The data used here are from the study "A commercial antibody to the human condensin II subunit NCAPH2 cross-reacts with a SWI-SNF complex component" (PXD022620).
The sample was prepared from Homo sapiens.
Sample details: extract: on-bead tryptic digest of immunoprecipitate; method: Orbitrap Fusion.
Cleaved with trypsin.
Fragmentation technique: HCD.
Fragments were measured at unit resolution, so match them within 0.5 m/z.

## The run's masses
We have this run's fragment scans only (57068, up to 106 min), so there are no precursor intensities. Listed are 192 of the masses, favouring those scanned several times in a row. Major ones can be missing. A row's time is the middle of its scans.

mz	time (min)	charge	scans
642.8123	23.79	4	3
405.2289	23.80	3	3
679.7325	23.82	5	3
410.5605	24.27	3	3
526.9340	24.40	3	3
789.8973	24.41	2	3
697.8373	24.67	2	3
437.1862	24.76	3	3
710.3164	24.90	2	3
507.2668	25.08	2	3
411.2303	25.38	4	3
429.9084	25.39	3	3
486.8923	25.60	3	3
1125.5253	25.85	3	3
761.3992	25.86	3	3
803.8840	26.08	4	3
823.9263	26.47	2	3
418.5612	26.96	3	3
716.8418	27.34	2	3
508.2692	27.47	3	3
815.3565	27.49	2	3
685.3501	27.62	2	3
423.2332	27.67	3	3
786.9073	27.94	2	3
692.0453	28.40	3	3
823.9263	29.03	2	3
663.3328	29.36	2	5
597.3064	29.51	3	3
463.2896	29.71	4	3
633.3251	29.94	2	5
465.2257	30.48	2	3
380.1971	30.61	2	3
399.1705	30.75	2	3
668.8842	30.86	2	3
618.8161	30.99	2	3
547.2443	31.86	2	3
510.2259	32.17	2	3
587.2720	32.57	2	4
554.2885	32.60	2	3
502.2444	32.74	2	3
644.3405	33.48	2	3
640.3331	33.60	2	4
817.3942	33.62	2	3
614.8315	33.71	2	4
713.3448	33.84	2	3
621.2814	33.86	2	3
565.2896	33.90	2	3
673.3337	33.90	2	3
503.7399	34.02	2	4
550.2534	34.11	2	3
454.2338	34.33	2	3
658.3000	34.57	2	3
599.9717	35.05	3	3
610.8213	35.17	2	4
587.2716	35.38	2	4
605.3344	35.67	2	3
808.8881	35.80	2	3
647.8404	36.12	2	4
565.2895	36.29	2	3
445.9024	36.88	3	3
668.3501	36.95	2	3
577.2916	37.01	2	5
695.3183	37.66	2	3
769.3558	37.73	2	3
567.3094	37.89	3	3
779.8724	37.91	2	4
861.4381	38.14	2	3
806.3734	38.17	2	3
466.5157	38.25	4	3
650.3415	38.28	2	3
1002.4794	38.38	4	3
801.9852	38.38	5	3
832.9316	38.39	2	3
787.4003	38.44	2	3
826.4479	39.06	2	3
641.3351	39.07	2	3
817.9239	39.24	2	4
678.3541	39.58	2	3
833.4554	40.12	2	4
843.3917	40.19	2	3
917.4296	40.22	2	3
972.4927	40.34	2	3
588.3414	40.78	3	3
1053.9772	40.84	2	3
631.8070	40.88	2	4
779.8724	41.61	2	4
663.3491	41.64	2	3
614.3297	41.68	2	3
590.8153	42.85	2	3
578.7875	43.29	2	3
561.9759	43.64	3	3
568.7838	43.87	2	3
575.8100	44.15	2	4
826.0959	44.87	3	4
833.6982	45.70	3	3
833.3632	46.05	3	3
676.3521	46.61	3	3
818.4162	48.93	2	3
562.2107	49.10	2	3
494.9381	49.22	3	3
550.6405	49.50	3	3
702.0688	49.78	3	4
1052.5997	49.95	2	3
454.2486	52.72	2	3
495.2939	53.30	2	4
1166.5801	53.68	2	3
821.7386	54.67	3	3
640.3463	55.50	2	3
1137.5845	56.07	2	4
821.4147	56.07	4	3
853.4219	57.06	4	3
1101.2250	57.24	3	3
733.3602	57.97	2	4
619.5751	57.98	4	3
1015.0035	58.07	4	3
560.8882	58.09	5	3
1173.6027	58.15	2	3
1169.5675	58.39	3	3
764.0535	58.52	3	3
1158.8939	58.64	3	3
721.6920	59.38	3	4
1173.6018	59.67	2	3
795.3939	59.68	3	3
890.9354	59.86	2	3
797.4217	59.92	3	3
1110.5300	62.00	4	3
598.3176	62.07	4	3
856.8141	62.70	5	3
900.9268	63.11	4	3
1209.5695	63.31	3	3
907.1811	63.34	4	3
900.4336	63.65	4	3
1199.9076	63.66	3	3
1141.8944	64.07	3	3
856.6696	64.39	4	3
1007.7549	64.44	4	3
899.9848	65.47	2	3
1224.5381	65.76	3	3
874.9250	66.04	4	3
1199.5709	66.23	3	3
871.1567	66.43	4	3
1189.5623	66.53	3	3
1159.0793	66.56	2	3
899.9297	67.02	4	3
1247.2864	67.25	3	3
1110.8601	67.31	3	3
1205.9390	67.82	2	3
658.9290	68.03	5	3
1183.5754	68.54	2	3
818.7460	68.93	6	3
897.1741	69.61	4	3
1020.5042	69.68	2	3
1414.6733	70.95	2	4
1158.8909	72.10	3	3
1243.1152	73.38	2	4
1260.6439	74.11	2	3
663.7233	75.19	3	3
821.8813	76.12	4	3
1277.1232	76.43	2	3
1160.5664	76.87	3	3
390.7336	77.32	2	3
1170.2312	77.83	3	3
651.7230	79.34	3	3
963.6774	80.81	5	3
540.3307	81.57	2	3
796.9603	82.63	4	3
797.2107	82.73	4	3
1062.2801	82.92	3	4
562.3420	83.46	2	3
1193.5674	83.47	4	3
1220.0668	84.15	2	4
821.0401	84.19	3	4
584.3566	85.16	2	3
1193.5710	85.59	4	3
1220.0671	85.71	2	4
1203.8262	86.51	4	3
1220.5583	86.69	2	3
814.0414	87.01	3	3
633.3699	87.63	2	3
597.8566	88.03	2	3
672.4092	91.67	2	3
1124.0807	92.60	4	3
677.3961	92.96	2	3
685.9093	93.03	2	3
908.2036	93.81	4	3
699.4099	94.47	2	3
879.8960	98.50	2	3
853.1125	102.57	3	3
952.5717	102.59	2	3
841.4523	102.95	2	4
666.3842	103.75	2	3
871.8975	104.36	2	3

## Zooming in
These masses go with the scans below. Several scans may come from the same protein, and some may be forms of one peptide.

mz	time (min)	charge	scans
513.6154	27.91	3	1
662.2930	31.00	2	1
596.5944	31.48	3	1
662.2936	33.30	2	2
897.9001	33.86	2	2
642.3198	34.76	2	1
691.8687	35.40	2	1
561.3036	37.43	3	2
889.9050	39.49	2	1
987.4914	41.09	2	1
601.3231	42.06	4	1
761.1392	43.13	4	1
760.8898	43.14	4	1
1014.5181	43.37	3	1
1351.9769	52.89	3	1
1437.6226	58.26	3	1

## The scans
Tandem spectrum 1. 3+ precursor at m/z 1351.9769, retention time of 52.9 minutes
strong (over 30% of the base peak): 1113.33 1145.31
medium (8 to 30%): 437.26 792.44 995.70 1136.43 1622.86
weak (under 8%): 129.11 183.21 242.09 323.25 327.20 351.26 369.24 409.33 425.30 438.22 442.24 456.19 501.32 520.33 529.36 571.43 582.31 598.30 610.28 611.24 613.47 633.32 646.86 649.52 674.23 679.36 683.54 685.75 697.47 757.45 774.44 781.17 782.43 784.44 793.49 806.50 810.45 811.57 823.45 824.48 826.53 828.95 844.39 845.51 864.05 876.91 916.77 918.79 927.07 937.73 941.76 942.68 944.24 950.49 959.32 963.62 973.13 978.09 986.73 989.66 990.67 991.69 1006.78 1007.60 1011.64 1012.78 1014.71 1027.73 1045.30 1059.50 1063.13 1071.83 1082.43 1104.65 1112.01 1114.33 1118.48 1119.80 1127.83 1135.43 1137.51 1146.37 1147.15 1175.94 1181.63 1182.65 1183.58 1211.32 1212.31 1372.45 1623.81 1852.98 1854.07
Peak annotations: 529.36 (y4+), 757.45 (y6+), 844.39 (y7+), 1059.50 (y9+), 1211.32 (y23++), 242.09 (b3+), 442.24 (b5+), 610.28 (b7+), 697.47 (b8+), 810.45 (b9+), 942.68 (b20++), 995.70 (y28-H2O+++), 679.36 (b8-H2O+), 792.44 (b9-H2O+), 793.49 (b9-H2O+ 13C), 811.57 (b9+ 13C)
Candidate: SGPISPASIPGSQMPPQPPGSQSESSSHPALSQSPMPQER with an M+1 precursor
Est. probability: 0.70
Runners-up: SGPISPASIPGSQMPPQPPGSQ(deam)SESSSHPALSQSPMPQER (confidence 0.10); SGPISPASIPGSQMPPQ(deam)PPGSQSESSSHPALSQSPMPQER (confidence 0.05)
From: AT-rich interactive domain-containing protein 1B (ARID1B, Q8NFD5)

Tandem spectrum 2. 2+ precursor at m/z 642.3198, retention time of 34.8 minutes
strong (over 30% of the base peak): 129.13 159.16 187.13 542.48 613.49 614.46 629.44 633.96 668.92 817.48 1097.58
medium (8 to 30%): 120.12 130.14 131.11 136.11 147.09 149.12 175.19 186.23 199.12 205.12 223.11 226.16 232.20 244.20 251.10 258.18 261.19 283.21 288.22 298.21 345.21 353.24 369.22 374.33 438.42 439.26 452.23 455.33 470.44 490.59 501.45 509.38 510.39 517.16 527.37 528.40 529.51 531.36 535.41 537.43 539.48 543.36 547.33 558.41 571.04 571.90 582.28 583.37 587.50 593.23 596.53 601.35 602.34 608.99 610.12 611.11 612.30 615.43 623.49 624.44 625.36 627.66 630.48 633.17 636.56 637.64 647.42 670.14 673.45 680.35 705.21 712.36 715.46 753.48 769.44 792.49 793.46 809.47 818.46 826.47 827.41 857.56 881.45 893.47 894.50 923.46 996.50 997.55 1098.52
Peak annotations: 147.09 (y1+), 261.19 (y2+), 374.33 (y3+), 542.48 (y5+), 629.44 (y6+), 792.49 (y7+), 893.47 (y8+), 996.50 (y9+), 1097.58 (y10+), 187.13 (b2+), 288.22 (b3+), 129.13 (y1-H2O+), 244.20 (y2-NH3+), 159.16 (a2+), 136.11 (imm. Y), 543.36 (y5+ 13C), 630.48 (y6+ 13C), 793.46 (y7+ 13C), 894.50 (y8+ 13C), 997.55 (y9+ 13C), 1098.52 (y10+ 13C)
Candidate: SVTCTYSPALNK
Est. probability: 0.90
From: Cellular tumor antigen p53 (TP53, P04637)

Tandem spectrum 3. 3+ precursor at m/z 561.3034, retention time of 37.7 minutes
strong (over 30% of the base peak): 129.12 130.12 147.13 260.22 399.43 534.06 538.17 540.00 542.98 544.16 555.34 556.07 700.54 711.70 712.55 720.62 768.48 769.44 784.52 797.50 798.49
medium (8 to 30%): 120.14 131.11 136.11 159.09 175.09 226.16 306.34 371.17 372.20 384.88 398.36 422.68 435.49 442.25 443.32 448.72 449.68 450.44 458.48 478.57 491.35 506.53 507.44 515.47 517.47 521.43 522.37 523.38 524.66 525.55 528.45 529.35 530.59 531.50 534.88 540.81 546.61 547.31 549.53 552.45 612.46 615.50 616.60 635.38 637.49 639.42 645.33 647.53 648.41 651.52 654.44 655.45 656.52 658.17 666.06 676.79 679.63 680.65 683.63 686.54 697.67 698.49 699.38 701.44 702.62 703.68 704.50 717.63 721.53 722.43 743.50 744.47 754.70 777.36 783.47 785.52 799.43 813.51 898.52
Peak annotations: 147.13 (y1+), 260.22 (y2+), 797.50 (y7+), 399.43 (y7++), 898.52 (y8+), 449.68 (y8++), 784.52 (b7+), 547.31 (b10++), 711.70 (b13++), 768.48 (b14++), 129.12 (y1-H2O+), 159.09 (a2+), 443.32 (b8++ or y4-NH3+), 555.34 (prec-H2O+++), 785.52 (b7+ 13C), 798.49 (y7+ 13C)
Candidate: EGTRSPRTAHEISLK
Est. probability: 0.90
From: Nuclear receptor corepressor 1 (NCOR1, O75376)

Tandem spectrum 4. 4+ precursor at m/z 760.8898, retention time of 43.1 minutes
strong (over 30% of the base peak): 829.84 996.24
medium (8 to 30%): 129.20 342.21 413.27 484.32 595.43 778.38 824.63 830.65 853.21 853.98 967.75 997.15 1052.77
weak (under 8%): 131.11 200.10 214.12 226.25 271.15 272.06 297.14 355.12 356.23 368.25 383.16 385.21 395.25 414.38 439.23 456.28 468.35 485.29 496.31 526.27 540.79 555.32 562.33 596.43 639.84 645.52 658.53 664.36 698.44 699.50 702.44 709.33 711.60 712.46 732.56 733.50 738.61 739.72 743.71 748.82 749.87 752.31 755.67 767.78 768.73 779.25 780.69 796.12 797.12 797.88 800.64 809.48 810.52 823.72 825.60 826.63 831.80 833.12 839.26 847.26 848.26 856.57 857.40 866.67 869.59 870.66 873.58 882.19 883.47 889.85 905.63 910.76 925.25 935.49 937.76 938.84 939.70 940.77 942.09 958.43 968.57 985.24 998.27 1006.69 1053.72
Peak annotations: 595.43 (y5+), 732.56 (y6+), 869.59 (y7+), 1006.69 (y8+), 824.63 (y16++), 967.75 (y20++), 996.24 (y21++), 1052.77 (y22++), 829.84 (y26+++), 853.21 (y27+++), 129.20 (b2+), 200.10 (b3+), 271.15 (b4+), 342.21 (b5+), 413.27 (b6+), 484.32 (b7+), 555.32 (b8+), 709.33 (b10+), 395.25 (b6-H2O+), 778.38 (y24+++ or a11+), 414.38 (b6+ 13C), 596.43 (y5+ 13C), 733.50 (y6+ 13C)
Candidate: GAAAAAAAPGPMLGGGGDGGGGLNSVHHHPLLPR
Est. probability: 0.99
From: AT-rich interactive domain-containing protein 1B (ARID1B, Q8NFD5)

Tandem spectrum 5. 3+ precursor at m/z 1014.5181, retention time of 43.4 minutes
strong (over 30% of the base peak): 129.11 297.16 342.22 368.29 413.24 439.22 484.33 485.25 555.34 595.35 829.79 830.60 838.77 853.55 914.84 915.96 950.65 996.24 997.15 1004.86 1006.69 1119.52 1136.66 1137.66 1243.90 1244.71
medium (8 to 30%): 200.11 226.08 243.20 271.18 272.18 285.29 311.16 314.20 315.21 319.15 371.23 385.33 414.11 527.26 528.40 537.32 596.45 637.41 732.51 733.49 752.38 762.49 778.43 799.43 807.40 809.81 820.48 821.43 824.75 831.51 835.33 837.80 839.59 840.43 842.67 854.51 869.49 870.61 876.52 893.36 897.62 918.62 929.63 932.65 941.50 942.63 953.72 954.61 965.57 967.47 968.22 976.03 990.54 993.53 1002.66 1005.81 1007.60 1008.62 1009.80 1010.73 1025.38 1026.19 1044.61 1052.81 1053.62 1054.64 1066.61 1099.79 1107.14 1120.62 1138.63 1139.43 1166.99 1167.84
Peak annotations: 272.18 (y2+), 385.33 (y3+), 595.35 (y5+), 732.51 (y6+), 869.49 (y7+), 1006.69 (y8+), 967.47 (y20++), 996.24 (y21++), 1052.81 (y22++), 1243.90 (y26++), 829.79 (y26+++), 129.11 (b2+), 200.11 (b3+), 271.18 (b4+), 342.22 (b5+), 413.24 (b6+), 484.33 (b7+), 555.34 (b8+), 368.29 (y3-NH3+), 537.32 (b8-H2O+), 314.20 (a5+), 778.43 (a11+ or y24+++), 485.25 (b7+ 13C), 596.45 (y5+ 13C), 1007.60 (y8+ 13C)
Candidate: GAAAAAAAPGPMLGGGGDGGGGLNSVHHHPLLPR with an M+1 precursor
Est. probability: 0.98
From: AT-rich interactive domain-containing protein 1B (ARID1B, Q8NFD5)

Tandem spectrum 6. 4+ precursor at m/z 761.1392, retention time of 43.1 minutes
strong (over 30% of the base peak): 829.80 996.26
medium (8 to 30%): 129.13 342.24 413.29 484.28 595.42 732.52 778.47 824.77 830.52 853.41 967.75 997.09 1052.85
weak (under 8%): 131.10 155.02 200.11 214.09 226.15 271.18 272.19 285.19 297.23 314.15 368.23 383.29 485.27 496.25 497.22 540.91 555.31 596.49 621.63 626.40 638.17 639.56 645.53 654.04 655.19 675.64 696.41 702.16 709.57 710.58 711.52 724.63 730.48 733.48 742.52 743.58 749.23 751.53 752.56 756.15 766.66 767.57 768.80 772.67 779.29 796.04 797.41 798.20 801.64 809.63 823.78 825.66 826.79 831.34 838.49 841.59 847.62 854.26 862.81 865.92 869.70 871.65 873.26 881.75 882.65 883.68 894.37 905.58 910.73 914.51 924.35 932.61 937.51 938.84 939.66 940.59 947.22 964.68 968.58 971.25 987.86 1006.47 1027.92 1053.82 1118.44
Peak annotations: 595.42 (y5+), 732.52 (y6+), 824.77 (y16++), 967.75 (y20++), 996.26 (y21++), 1052.85 (y22++), 829.80 (y26+++), 853.41 (y27+++), 129.13 (b2+), 200.11 (b3+), 271.18 (b4+), 342.24 (b5+), 413.29 (b6+), 484.28 (b7+), 555.31 (b8+), 937.51 (b12+), 778.47 (a11+ or y24+++), 485.27 (b7+ 13C), 733.48 (y6+ 13C)
Candidate: GAAAAAAAPGPMLGGGGDGGGGLNSVHHHPLLPR with an M+1 precursor
Est. probability: 0.98
From: AT-rich interactive domain-containing protein 1B (ARID1B, Q8NFD5)

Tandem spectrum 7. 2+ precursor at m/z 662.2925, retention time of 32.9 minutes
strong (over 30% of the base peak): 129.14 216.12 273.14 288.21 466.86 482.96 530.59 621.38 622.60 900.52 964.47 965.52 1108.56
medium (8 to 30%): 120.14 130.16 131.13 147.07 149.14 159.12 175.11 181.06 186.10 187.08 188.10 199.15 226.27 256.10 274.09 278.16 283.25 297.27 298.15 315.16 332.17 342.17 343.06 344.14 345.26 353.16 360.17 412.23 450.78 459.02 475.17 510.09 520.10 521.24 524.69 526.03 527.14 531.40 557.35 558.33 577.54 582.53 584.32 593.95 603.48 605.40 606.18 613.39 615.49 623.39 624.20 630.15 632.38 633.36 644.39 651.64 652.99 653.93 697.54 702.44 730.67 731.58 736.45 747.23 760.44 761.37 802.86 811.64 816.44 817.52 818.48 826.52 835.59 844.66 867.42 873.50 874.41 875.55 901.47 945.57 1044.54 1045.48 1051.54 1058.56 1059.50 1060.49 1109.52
Peak annotations: 147.07 (y1+), 278.16 (y2+), 621.38 (y5+), 736.45 (y6+), 867.42 (y7+), 964.47 (y8+), 482.96 (y8++), 1051.54 (y9+), 1108.56 (y10+), 216.12 (b2+), 273.14 (b3+), 360.17 (b4+), 129.14 (y1-H2O+), 199.15 (b2-NH3+), 256.10 (b3-NH3+), 342.17 (b4-H2O+), 332.17 (a4+), 965.52 (y8+ 13C), 1109.52 (y10+ 13C)
Candidate: SQGSPMDPM(ox)VMK
Est. probability: 0.90
Runners-up: SQGSPMDPMVM(ox)K (confidence 0.10)
From: AT-rich interactive domain-containing protein 1B (ARID1B, Q8NFD5)

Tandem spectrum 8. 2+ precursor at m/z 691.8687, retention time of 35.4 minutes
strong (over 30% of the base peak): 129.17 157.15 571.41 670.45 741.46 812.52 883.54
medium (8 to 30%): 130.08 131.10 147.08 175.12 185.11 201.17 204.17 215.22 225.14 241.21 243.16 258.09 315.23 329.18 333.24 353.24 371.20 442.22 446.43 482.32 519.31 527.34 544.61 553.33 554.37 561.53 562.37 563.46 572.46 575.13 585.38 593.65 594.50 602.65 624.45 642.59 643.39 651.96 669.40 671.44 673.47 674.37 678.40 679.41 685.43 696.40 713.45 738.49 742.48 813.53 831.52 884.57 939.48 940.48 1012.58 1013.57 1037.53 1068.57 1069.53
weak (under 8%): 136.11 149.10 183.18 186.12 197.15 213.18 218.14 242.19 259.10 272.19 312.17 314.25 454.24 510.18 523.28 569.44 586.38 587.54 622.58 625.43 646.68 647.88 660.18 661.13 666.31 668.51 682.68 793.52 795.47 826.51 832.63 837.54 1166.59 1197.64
Peak annotations: 175.12 (y1+), 272.19 (y2+), 571.41 (y5+), 670.45 (y6+), 741.46 (y7+), 812.52 (y8+), 883.54 (y9+), 1012.58 (y10+), 243.16 (b2+), 371.20 (b3+), 713.45 (b7+), 157.15 (y1-H2O+), 225.14 (b2-H2O+), 353.24 (b3-H2O+), 482.32 (b4-H2O+), 624.45 (b6-H2O+), 696.40 (b7-NH3+), 215.22 (a2+), 685.43 (a7+), 553.33 (b5-H2O+ or y5-H2O+), 572.46 (y5+ 13C), 671.44 (y6+ 13C), 742.48 (y7+ 13C), 813.53 (y8+ 13C), 884.57 (y9+ 13C), 1013.57 (y10+ 13C)
Candidate: ELQEAAAVPTTPR
Est. probability: 0.99
From: Msx2-interacting protein (SPEN, Q96T58)

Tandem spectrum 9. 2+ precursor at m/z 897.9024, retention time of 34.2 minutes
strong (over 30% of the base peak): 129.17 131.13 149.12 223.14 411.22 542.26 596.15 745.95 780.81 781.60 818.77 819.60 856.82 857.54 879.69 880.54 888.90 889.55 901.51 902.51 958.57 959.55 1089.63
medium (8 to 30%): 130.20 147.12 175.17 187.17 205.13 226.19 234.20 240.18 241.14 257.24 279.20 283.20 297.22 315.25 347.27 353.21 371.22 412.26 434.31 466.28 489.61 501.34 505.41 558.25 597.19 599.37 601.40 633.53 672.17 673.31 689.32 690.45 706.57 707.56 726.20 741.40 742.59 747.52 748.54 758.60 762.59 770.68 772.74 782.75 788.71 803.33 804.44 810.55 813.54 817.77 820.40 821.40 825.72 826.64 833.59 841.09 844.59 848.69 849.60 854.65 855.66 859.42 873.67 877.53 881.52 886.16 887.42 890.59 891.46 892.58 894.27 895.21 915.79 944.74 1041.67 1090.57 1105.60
Peak annotations: 147.12 (y1+), 234.20 (y2+), 347.27 (y3+), 434.31 (y4+), 505.41 (y5+), 633.53 (y7+), 690.45 (y8+), 747.52 (y9+), 804.44 (y10+), 901.51 (y11+), 958.57 (y12+), 1089.63 (y13+), 257.24 (b2+), 371.22 (b4+), 894.27 (b9+), 1105.60 (b12+), 129.17 (y1-H2O+), 240.18 (b2-NH3+), 297.22 (b3-NH3+), 353.21 (b4-H2O+), 411.22 (b5-NH3+), 542.26 (b6-NH3+), 689.32 (b7-NH3+), 888.90 (prec-H2O++), 412.26 (b5-NH3+ 13C), 902.51 (y11+ 13C), 959.55 (y12+ 13C), 1090.57 (y13+ 13C)
Candidate: QQGGGMM(ox)MGPGGGGAASLSK
Est. probability: 0.75
Runners-up: QQGGGMMM(ox)GPGGGGAASLSK (confidence 0.15); QQGGGM(ox)MMGPGGGGAASLSK (confidence 0.10)
From: AT-rich interactive domain-containing protein 1B (ARID1B, Q8NFD5)

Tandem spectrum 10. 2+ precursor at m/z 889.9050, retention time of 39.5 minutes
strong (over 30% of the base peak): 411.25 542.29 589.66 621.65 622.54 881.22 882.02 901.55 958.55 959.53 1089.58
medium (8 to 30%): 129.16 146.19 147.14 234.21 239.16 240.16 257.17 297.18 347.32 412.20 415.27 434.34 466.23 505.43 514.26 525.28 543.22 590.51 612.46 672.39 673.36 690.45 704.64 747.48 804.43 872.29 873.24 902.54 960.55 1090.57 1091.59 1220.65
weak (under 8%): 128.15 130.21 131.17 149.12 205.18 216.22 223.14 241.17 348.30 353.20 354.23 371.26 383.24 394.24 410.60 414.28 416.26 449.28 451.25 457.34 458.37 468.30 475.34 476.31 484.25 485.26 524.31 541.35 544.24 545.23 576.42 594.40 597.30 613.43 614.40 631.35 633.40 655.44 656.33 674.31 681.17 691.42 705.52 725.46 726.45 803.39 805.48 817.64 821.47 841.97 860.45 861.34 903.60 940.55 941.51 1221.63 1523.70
Peak annotations: 147.14 (y1+), 234.21 (y2+), 347.32 (y3+), 434.34 (y4+), 505.43 (y5+), 576.42 (y6+), 633.40 (y7+), 690.45 (y8+), 747.48 (y9+), 901.55 (y11+), 958.55 (y12+), 1089.58 (y13+), 1220.65 (y14+), 257.17 (b2+), 371.26 (b4+), 821.47 (b8+), 129.16 (y1-H2O+), 216.22 (y2-H2O+), 940.55 (y12-H2O+), 239.16 (b2-H2O+), 240.16 (b2-NH3+), 297.18 (b3-NH3+), 353.20 (b4-H2O+), 354.23 (b4-NH3+), 411.25 (b5-NH3+), 541.35 (b6-H2O+), 542.29 (b6-NH3+), 803.39 (b8-H2O+), 860.45 (b9-H2O+), 672.39 (y8-H2O+ or b7-H2O+), 673.36 (b7-NH3+ or y8-NH3+), 804.43 (y10+ or b8-NH3+), 881.22 (prec-H2O++), 412.20 (b5-NH3+ 13C), 543.22 (b6-NH3+ 13C), 691.42 (y8+ 13C), 902.54 (y11+ 13C), 959.53 (y12+ 13C), 1090.57 (y13+ 13C), 1221.63 (y14+ 13C)
Candidate: QQGGGMMMGPGGGGAASLSK
Est. probability: 0.98
From: AT-rich interactive domain-containing protein 1B (ARID1B, Q8NFD5)

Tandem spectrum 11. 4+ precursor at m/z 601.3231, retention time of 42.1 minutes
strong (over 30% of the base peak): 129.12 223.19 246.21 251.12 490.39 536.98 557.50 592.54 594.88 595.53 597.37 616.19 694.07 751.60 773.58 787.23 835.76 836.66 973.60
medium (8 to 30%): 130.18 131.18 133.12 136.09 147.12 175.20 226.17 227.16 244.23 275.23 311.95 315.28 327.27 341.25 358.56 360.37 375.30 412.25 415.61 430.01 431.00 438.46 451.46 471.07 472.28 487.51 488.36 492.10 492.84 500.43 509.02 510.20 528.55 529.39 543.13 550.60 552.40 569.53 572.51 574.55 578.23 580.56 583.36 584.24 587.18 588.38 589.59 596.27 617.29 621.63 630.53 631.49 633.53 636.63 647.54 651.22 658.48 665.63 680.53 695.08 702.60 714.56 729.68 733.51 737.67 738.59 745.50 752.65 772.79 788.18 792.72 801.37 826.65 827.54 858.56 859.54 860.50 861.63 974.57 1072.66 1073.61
Peak annotations: 175.20 (y1+), 246.21 (y2+), 375.30 (y3+), 488.36 (y4+), 745.50 (y6+), 858.56 (y7+), 973.60 (y8+), 1072.66 (y9+), 536.98 (y9++), 616.19 (y11++), 665.63 (y12++), 694.07 (y13++), 751.60 (y14++), 787.23 (y15++), 835.76 (y16++), 557.50 (y16+++), 251.12 (b2+), 733.51 (b6+), 451.46 (b8++), 509.02 (b9++), 630.53 (b12++), 223.19 (a2+), 974.57 (y8+ 13C)
Candidate: HLKPEQPADGVSAVDLEKLEAR
Est. probability: 0.99
From: Msx2-interacting protein (SPEN, Q96T58)

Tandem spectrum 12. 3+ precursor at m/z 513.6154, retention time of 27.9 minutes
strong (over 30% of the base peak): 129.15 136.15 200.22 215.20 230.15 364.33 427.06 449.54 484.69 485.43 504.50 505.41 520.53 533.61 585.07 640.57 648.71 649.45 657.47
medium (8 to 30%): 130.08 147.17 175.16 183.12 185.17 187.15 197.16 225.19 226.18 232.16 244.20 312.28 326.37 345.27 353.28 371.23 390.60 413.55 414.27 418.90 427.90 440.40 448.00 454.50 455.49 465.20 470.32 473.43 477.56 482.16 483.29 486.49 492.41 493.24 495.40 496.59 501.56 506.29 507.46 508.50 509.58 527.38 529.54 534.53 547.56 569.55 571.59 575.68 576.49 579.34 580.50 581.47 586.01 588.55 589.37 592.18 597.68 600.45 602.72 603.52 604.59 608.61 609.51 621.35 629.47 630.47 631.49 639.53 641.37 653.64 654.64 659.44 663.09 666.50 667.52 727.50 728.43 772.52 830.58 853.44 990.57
Compared with scan 8, the neutral mass is about 156.10 Da heavier. Shared peaks include that scan's b3+ and y1+. Shifted by that mass: scan 8's y5+ to 727.50 (y6+ here).
Peak annotations: 175.16 (y1+), 727.50 (y6+), 364.33 (y6++), 449.54 (y8++), 484.69 (y9++), 520.53 (y10++), 585.07 (y11++), 648.71 (y12++), 371.23 (b3+), 215.20 (a2+), 728.43 (y6+ 13C)
Candidate: ELQEAAAVPTTPRR
Est. probability: 0.99
From: Msx2-interacting protein (SPEN, Q96T58)

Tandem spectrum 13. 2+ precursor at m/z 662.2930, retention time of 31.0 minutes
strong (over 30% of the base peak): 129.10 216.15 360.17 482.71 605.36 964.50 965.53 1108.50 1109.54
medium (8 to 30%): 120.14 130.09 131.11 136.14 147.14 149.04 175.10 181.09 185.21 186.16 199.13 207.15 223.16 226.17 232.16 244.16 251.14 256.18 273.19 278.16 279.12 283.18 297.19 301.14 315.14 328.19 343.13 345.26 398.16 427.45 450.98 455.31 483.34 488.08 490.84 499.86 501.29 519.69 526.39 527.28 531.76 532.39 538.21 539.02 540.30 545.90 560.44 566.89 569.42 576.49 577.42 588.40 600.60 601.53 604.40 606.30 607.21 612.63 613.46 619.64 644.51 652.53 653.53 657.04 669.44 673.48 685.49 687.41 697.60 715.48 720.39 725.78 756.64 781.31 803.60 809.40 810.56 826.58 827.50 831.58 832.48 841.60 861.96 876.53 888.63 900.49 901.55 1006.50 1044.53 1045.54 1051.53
Same precursor as scan 7, but 2 min earlier. A modification may sit on another residue here, which would move the fragments between the two sites. Recurring here: that scan's b3+, b4+, y1+, y2+, y8+, y8++, y9+ and y10+.
Peak annotations: 147.14 (y1+), 278.16 (y2+), 605.36 (y5+), 720.39 (y6+), 964.50 (y8+), 482.71 (y8++), 1051.53 (y9+), 526.39 (y9++), 1108.50 (y10+), 216.15 (b2+), 273.19 (b3+), 360.17 (b4+), 129.10 (y1-H2O+), 199.13 (b2-NH3+), 256.18 (b3-NH3+), 343.13 (b4-NH3+), 653.53 (prec-H2O++), 606.30 (y5+ 13C), 965.53 (y8+ 13C), 1109.54 (y10+ 13C)
Candidate: SQGSPM(ox)DPMVMK
Est. probability: 0.99
From: AT-rich interactive domain-containing protein 1B (ARID1B, Q8NFD5)

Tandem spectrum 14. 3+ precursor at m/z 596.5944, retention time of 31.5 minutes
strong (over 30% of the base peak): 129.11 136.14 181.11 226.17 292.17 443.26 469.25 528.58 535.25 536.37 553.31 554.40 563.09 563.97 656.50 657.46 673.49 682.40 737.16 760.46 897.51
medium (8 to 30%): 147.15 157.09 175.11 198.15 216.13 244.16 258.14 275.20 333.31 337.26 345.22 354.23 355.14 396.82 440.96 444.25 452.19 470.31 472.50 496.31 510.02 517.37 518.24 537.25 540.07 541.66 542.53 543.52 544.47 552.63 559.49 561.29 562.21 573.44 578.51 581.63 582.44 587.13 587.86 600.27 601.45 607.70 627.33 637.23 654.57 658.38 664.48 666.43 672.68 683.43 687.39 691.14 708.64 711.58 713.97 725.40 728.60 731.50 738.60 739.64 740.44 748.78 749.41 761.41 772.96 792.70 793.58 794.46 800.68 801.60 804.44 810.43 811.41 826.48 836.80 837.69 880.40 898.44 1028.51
Peak annotations: 175.11 (y1+), 333.31 (y3+), 496.31 (y4+), 553.31 (y5+), 682.40 (y6+), 810.43 (y7+), 897.51 (y8+), 1028.51 (y9+), 292.17 (b2+), 517.37 (b4+), 760.46 (b6+), 728.60 (b12++), 275.20 (b2-NH3+), 627.33 (b5-H2O+ or y11-H2O++), 136.14 (imm. Y), 554.40 (y5+ 13C), 683.43 (y6+ 13C), 761.41 (b6+ 13C), 811.41 (y7+ 13C), 898.44 (y8+ 13C)
Candidate: YQPQQDMSQEGYGTR
Est. probability: 0.99
From: AT-rich interactive domain-containing protein 1B (ARID1B, Q8NFD5)

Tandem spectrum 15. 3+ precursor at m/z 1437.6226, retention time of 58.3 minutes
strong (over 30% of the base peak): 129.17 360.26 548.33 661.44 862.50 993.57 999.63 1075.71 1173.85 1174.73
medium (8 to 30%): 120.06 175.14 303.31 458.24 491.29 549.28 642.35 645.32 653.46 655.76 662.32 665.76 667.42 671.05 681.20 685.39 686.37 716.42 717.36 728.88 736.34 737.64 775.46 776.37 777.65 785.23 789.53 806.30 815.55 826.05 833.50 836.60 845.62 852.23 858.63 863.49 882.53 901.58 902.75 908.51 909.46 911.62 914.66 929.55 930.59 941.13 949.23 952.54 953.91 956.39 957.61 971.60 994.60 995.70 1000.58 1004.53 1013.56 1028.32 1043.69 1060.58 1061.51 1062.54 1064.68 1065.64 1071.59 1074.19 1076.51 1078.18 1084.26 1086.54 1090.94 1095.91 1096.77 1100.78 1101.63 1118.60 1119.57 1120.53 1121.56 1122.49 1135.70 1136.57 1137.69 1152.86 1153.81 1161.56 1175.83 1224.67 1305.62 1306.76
Peak annotations: 175.14 (y1+), 303.31 (y2+), 360.26 (y3+), 491.29 (y4+), 548.33 (y5+), 661.44 (y6+), 775.46 (y7+), 862.50 (y8+), 993.57 (y9+), 1064.68 (y10+), 1121.56 (y11+), 1305.62 (y13+), 685.39 (b7+), 929.55 (b9+), 1060.58 (b10+), 1161.56 (b11+), 952.54 (b18++), 1061.51 (b20++), 667.42 (b7-H2O+), 901.58 (a9+), 120.06 (imm. F), 549.28 (y5+ 13C), 662.32 (y6+ 13C), 863.49 (y8+ 13C), 930.59 (b9+ 13C), 994.60 (y9+ 13C), 1065.64 (y10+ 13C), 1122.49 (y11+ 13C), 1306.76 (y13+ 13C)
Candidate: KVPGSSEPFMTQGQMPNSSMQDM(ox)YN(deam)QSPSGAMSNLGMGQR with an M+1 precursor
Est. probability: 0.35
Runners-up: KVPGSSEPFMTQGQMPN(deam)SSMQDM(ox)YNQSPSGAMSNLGMGQR with an M+1 precursor (confidence 0.15); KVPGSSEPFMTQGQMPNSSMQDM(ox)YNQ(deam)SPSGAMSNLGMGQR with an M+1 precursor (confidence 0.10); KVPGSSEPFMTQGQMPNSSMQDM(ox)YNQSPSGAMSNLGMGQR with an M+2 precursor (confidence 0.05)
From: AT-rich interactive domain-containing protein 1B (ARID1B, Q8NFD5), if the peptide is right

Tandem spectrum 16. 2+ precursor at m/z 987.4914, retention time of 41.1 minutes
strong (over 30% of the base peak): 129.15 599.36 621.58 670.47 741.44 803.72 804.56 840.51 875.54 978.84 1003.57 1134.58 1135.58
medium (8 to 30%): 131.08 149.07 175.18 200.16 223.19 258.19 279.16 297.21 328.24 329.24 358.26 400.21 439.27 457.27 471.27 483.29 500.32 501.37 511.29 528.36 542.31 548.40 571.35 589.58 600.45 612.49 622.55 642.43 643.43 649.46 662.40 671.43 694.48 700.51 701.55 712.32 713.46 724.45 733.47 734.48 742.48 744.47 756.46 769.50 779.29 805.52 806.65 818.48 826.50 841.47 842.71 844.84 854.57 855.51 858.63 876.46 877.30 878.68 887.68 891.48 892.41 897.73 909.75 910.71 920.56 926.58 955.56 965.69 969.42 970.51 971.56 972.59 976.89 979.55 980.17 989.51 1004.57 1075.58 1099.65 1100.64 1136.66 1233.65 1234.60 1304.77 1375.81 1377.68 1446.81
Peak annotations: 175.18 (y1+), 548.40 (y5+), 662.40 (y6+), 733.47 (y7+), 804.56 (y8+), 875.54 (y9+), 1003.57 (y10+), 1134.58 (y11+), 1233.65 (y12+), 1304.77 (y13+), 1375.81 (y14+), 1446.81 (y15+), 200.16 (b2+), 328.24 (b3+), 457.27 (b4+), 528.36 (b5+), 599.36 (b6+), 670.47 (b7+), 741.44 (b8+), 840.51 (b9+), 1099.65 (b11+), 621.58 (b13++), 439.27 (b4-H2O+), 511.29 (b5-NH3+), 724.45 (b8-NH3+), 500.32 (a5+), 571.35 (a6+), 642.43 (a7+), 713.46 (a8+), 978.84 (prec-H2O++), 600.45 (b6+ 13C), 671.43 (b7+ 13C), 734.48 (y7+ 13C), 742.48 (b8+ 13C), 805.52 (y8+ 13C), 841.47 (b9+ 13C), 876.46 (y9+ 13C), 1004.57 (y10+ 13C), 1100.64 (b11+ 13C), 1135.58 (y11+ 13C), 1234.60 (y12+ 13C)
Candidate: KAQEAAAAVMQAAANSAQSR
Est. probability: 0.90
From: AT-rich interactive domain-containing protein 1B (ARID1B, Q8NFD5)

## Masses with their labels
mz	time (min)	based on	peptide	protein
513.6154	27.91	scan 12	ELQEAAAVPTTPRR	SPEN
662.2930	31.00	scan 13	SQGSPM(ox)DPMVMK	ARID1B
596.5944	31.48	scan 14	YQPQQDMSQEGYGTR	ARID1B
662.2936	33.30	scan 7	SQGSPMDPM(ox)VMK (site uncertain)	ARID1B
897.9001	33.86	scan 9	QQGGGMM(ox)MGPGGGGAASLSK (site uncertain)	ARID1B
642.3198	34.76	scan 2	SVTCTYSPALNK	TP53
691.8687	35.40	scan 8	ELQEAAAVPTTPR	SPEN
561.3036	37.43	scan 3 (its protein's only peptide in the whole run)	EGTRSPRTAHEISLK	NCOR1 (rests on one peptide)
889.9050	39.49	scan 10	QQGGGMMMGPGGGGAASLSK	ARID1B
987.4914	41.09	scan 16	KAQEAAAAVMQAAANSAQSR	ARID1B
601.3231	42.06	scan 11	HLKPEQPADGVSAVDLEKLEAR	SPEN
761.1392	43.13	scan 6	GAAAAAAAPGPMLGGGGDGGGGLNSVHHHPLLPR with an M+1 precursor	ARID1B
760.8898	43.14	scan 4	GAAAAAAAPGPMLGGGGDGGGGLNSVHHHPLLPR	ARID1B
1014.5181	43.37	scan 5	GAAAAAAAPGPMLGGGGDGGGGLNSVHHHPLLPR with an M+1 precursor	ARID1B
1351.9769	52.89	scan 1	SGPISPASIPGSQMPPQPPGSQSESSSHPALSQSPMPQER with an M+1 precursor (uncertain)	ARID1B
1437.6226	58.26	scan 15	KVPGSSEPFMTQGQMPNSSMQDM(ox)YN(deam)QSPSGAMSNLGMGQR with an M+1 precursor (only a guess)	ARID1B, if the peptide is right

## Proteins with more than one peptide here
- Scans 1, 4, 5, 6, 7, 9, 10, 13, 14 and 16: 6 peptides of AT-rich interactive domain-containing protein 1B (ARID1B, Q8NFD5). These scans cover residues 46-79, 456-475, 596-607, 708-722, 821-860 and 1011-1030 of its 2319 residues. Scan 15 may belong here too.
- Scans 8, 11 and 12: 3 peptides of Msx2-interacting protein (SPEN, Q96T58). These scans cover residues 963-984 and 1937-1950 of its 3664 residues.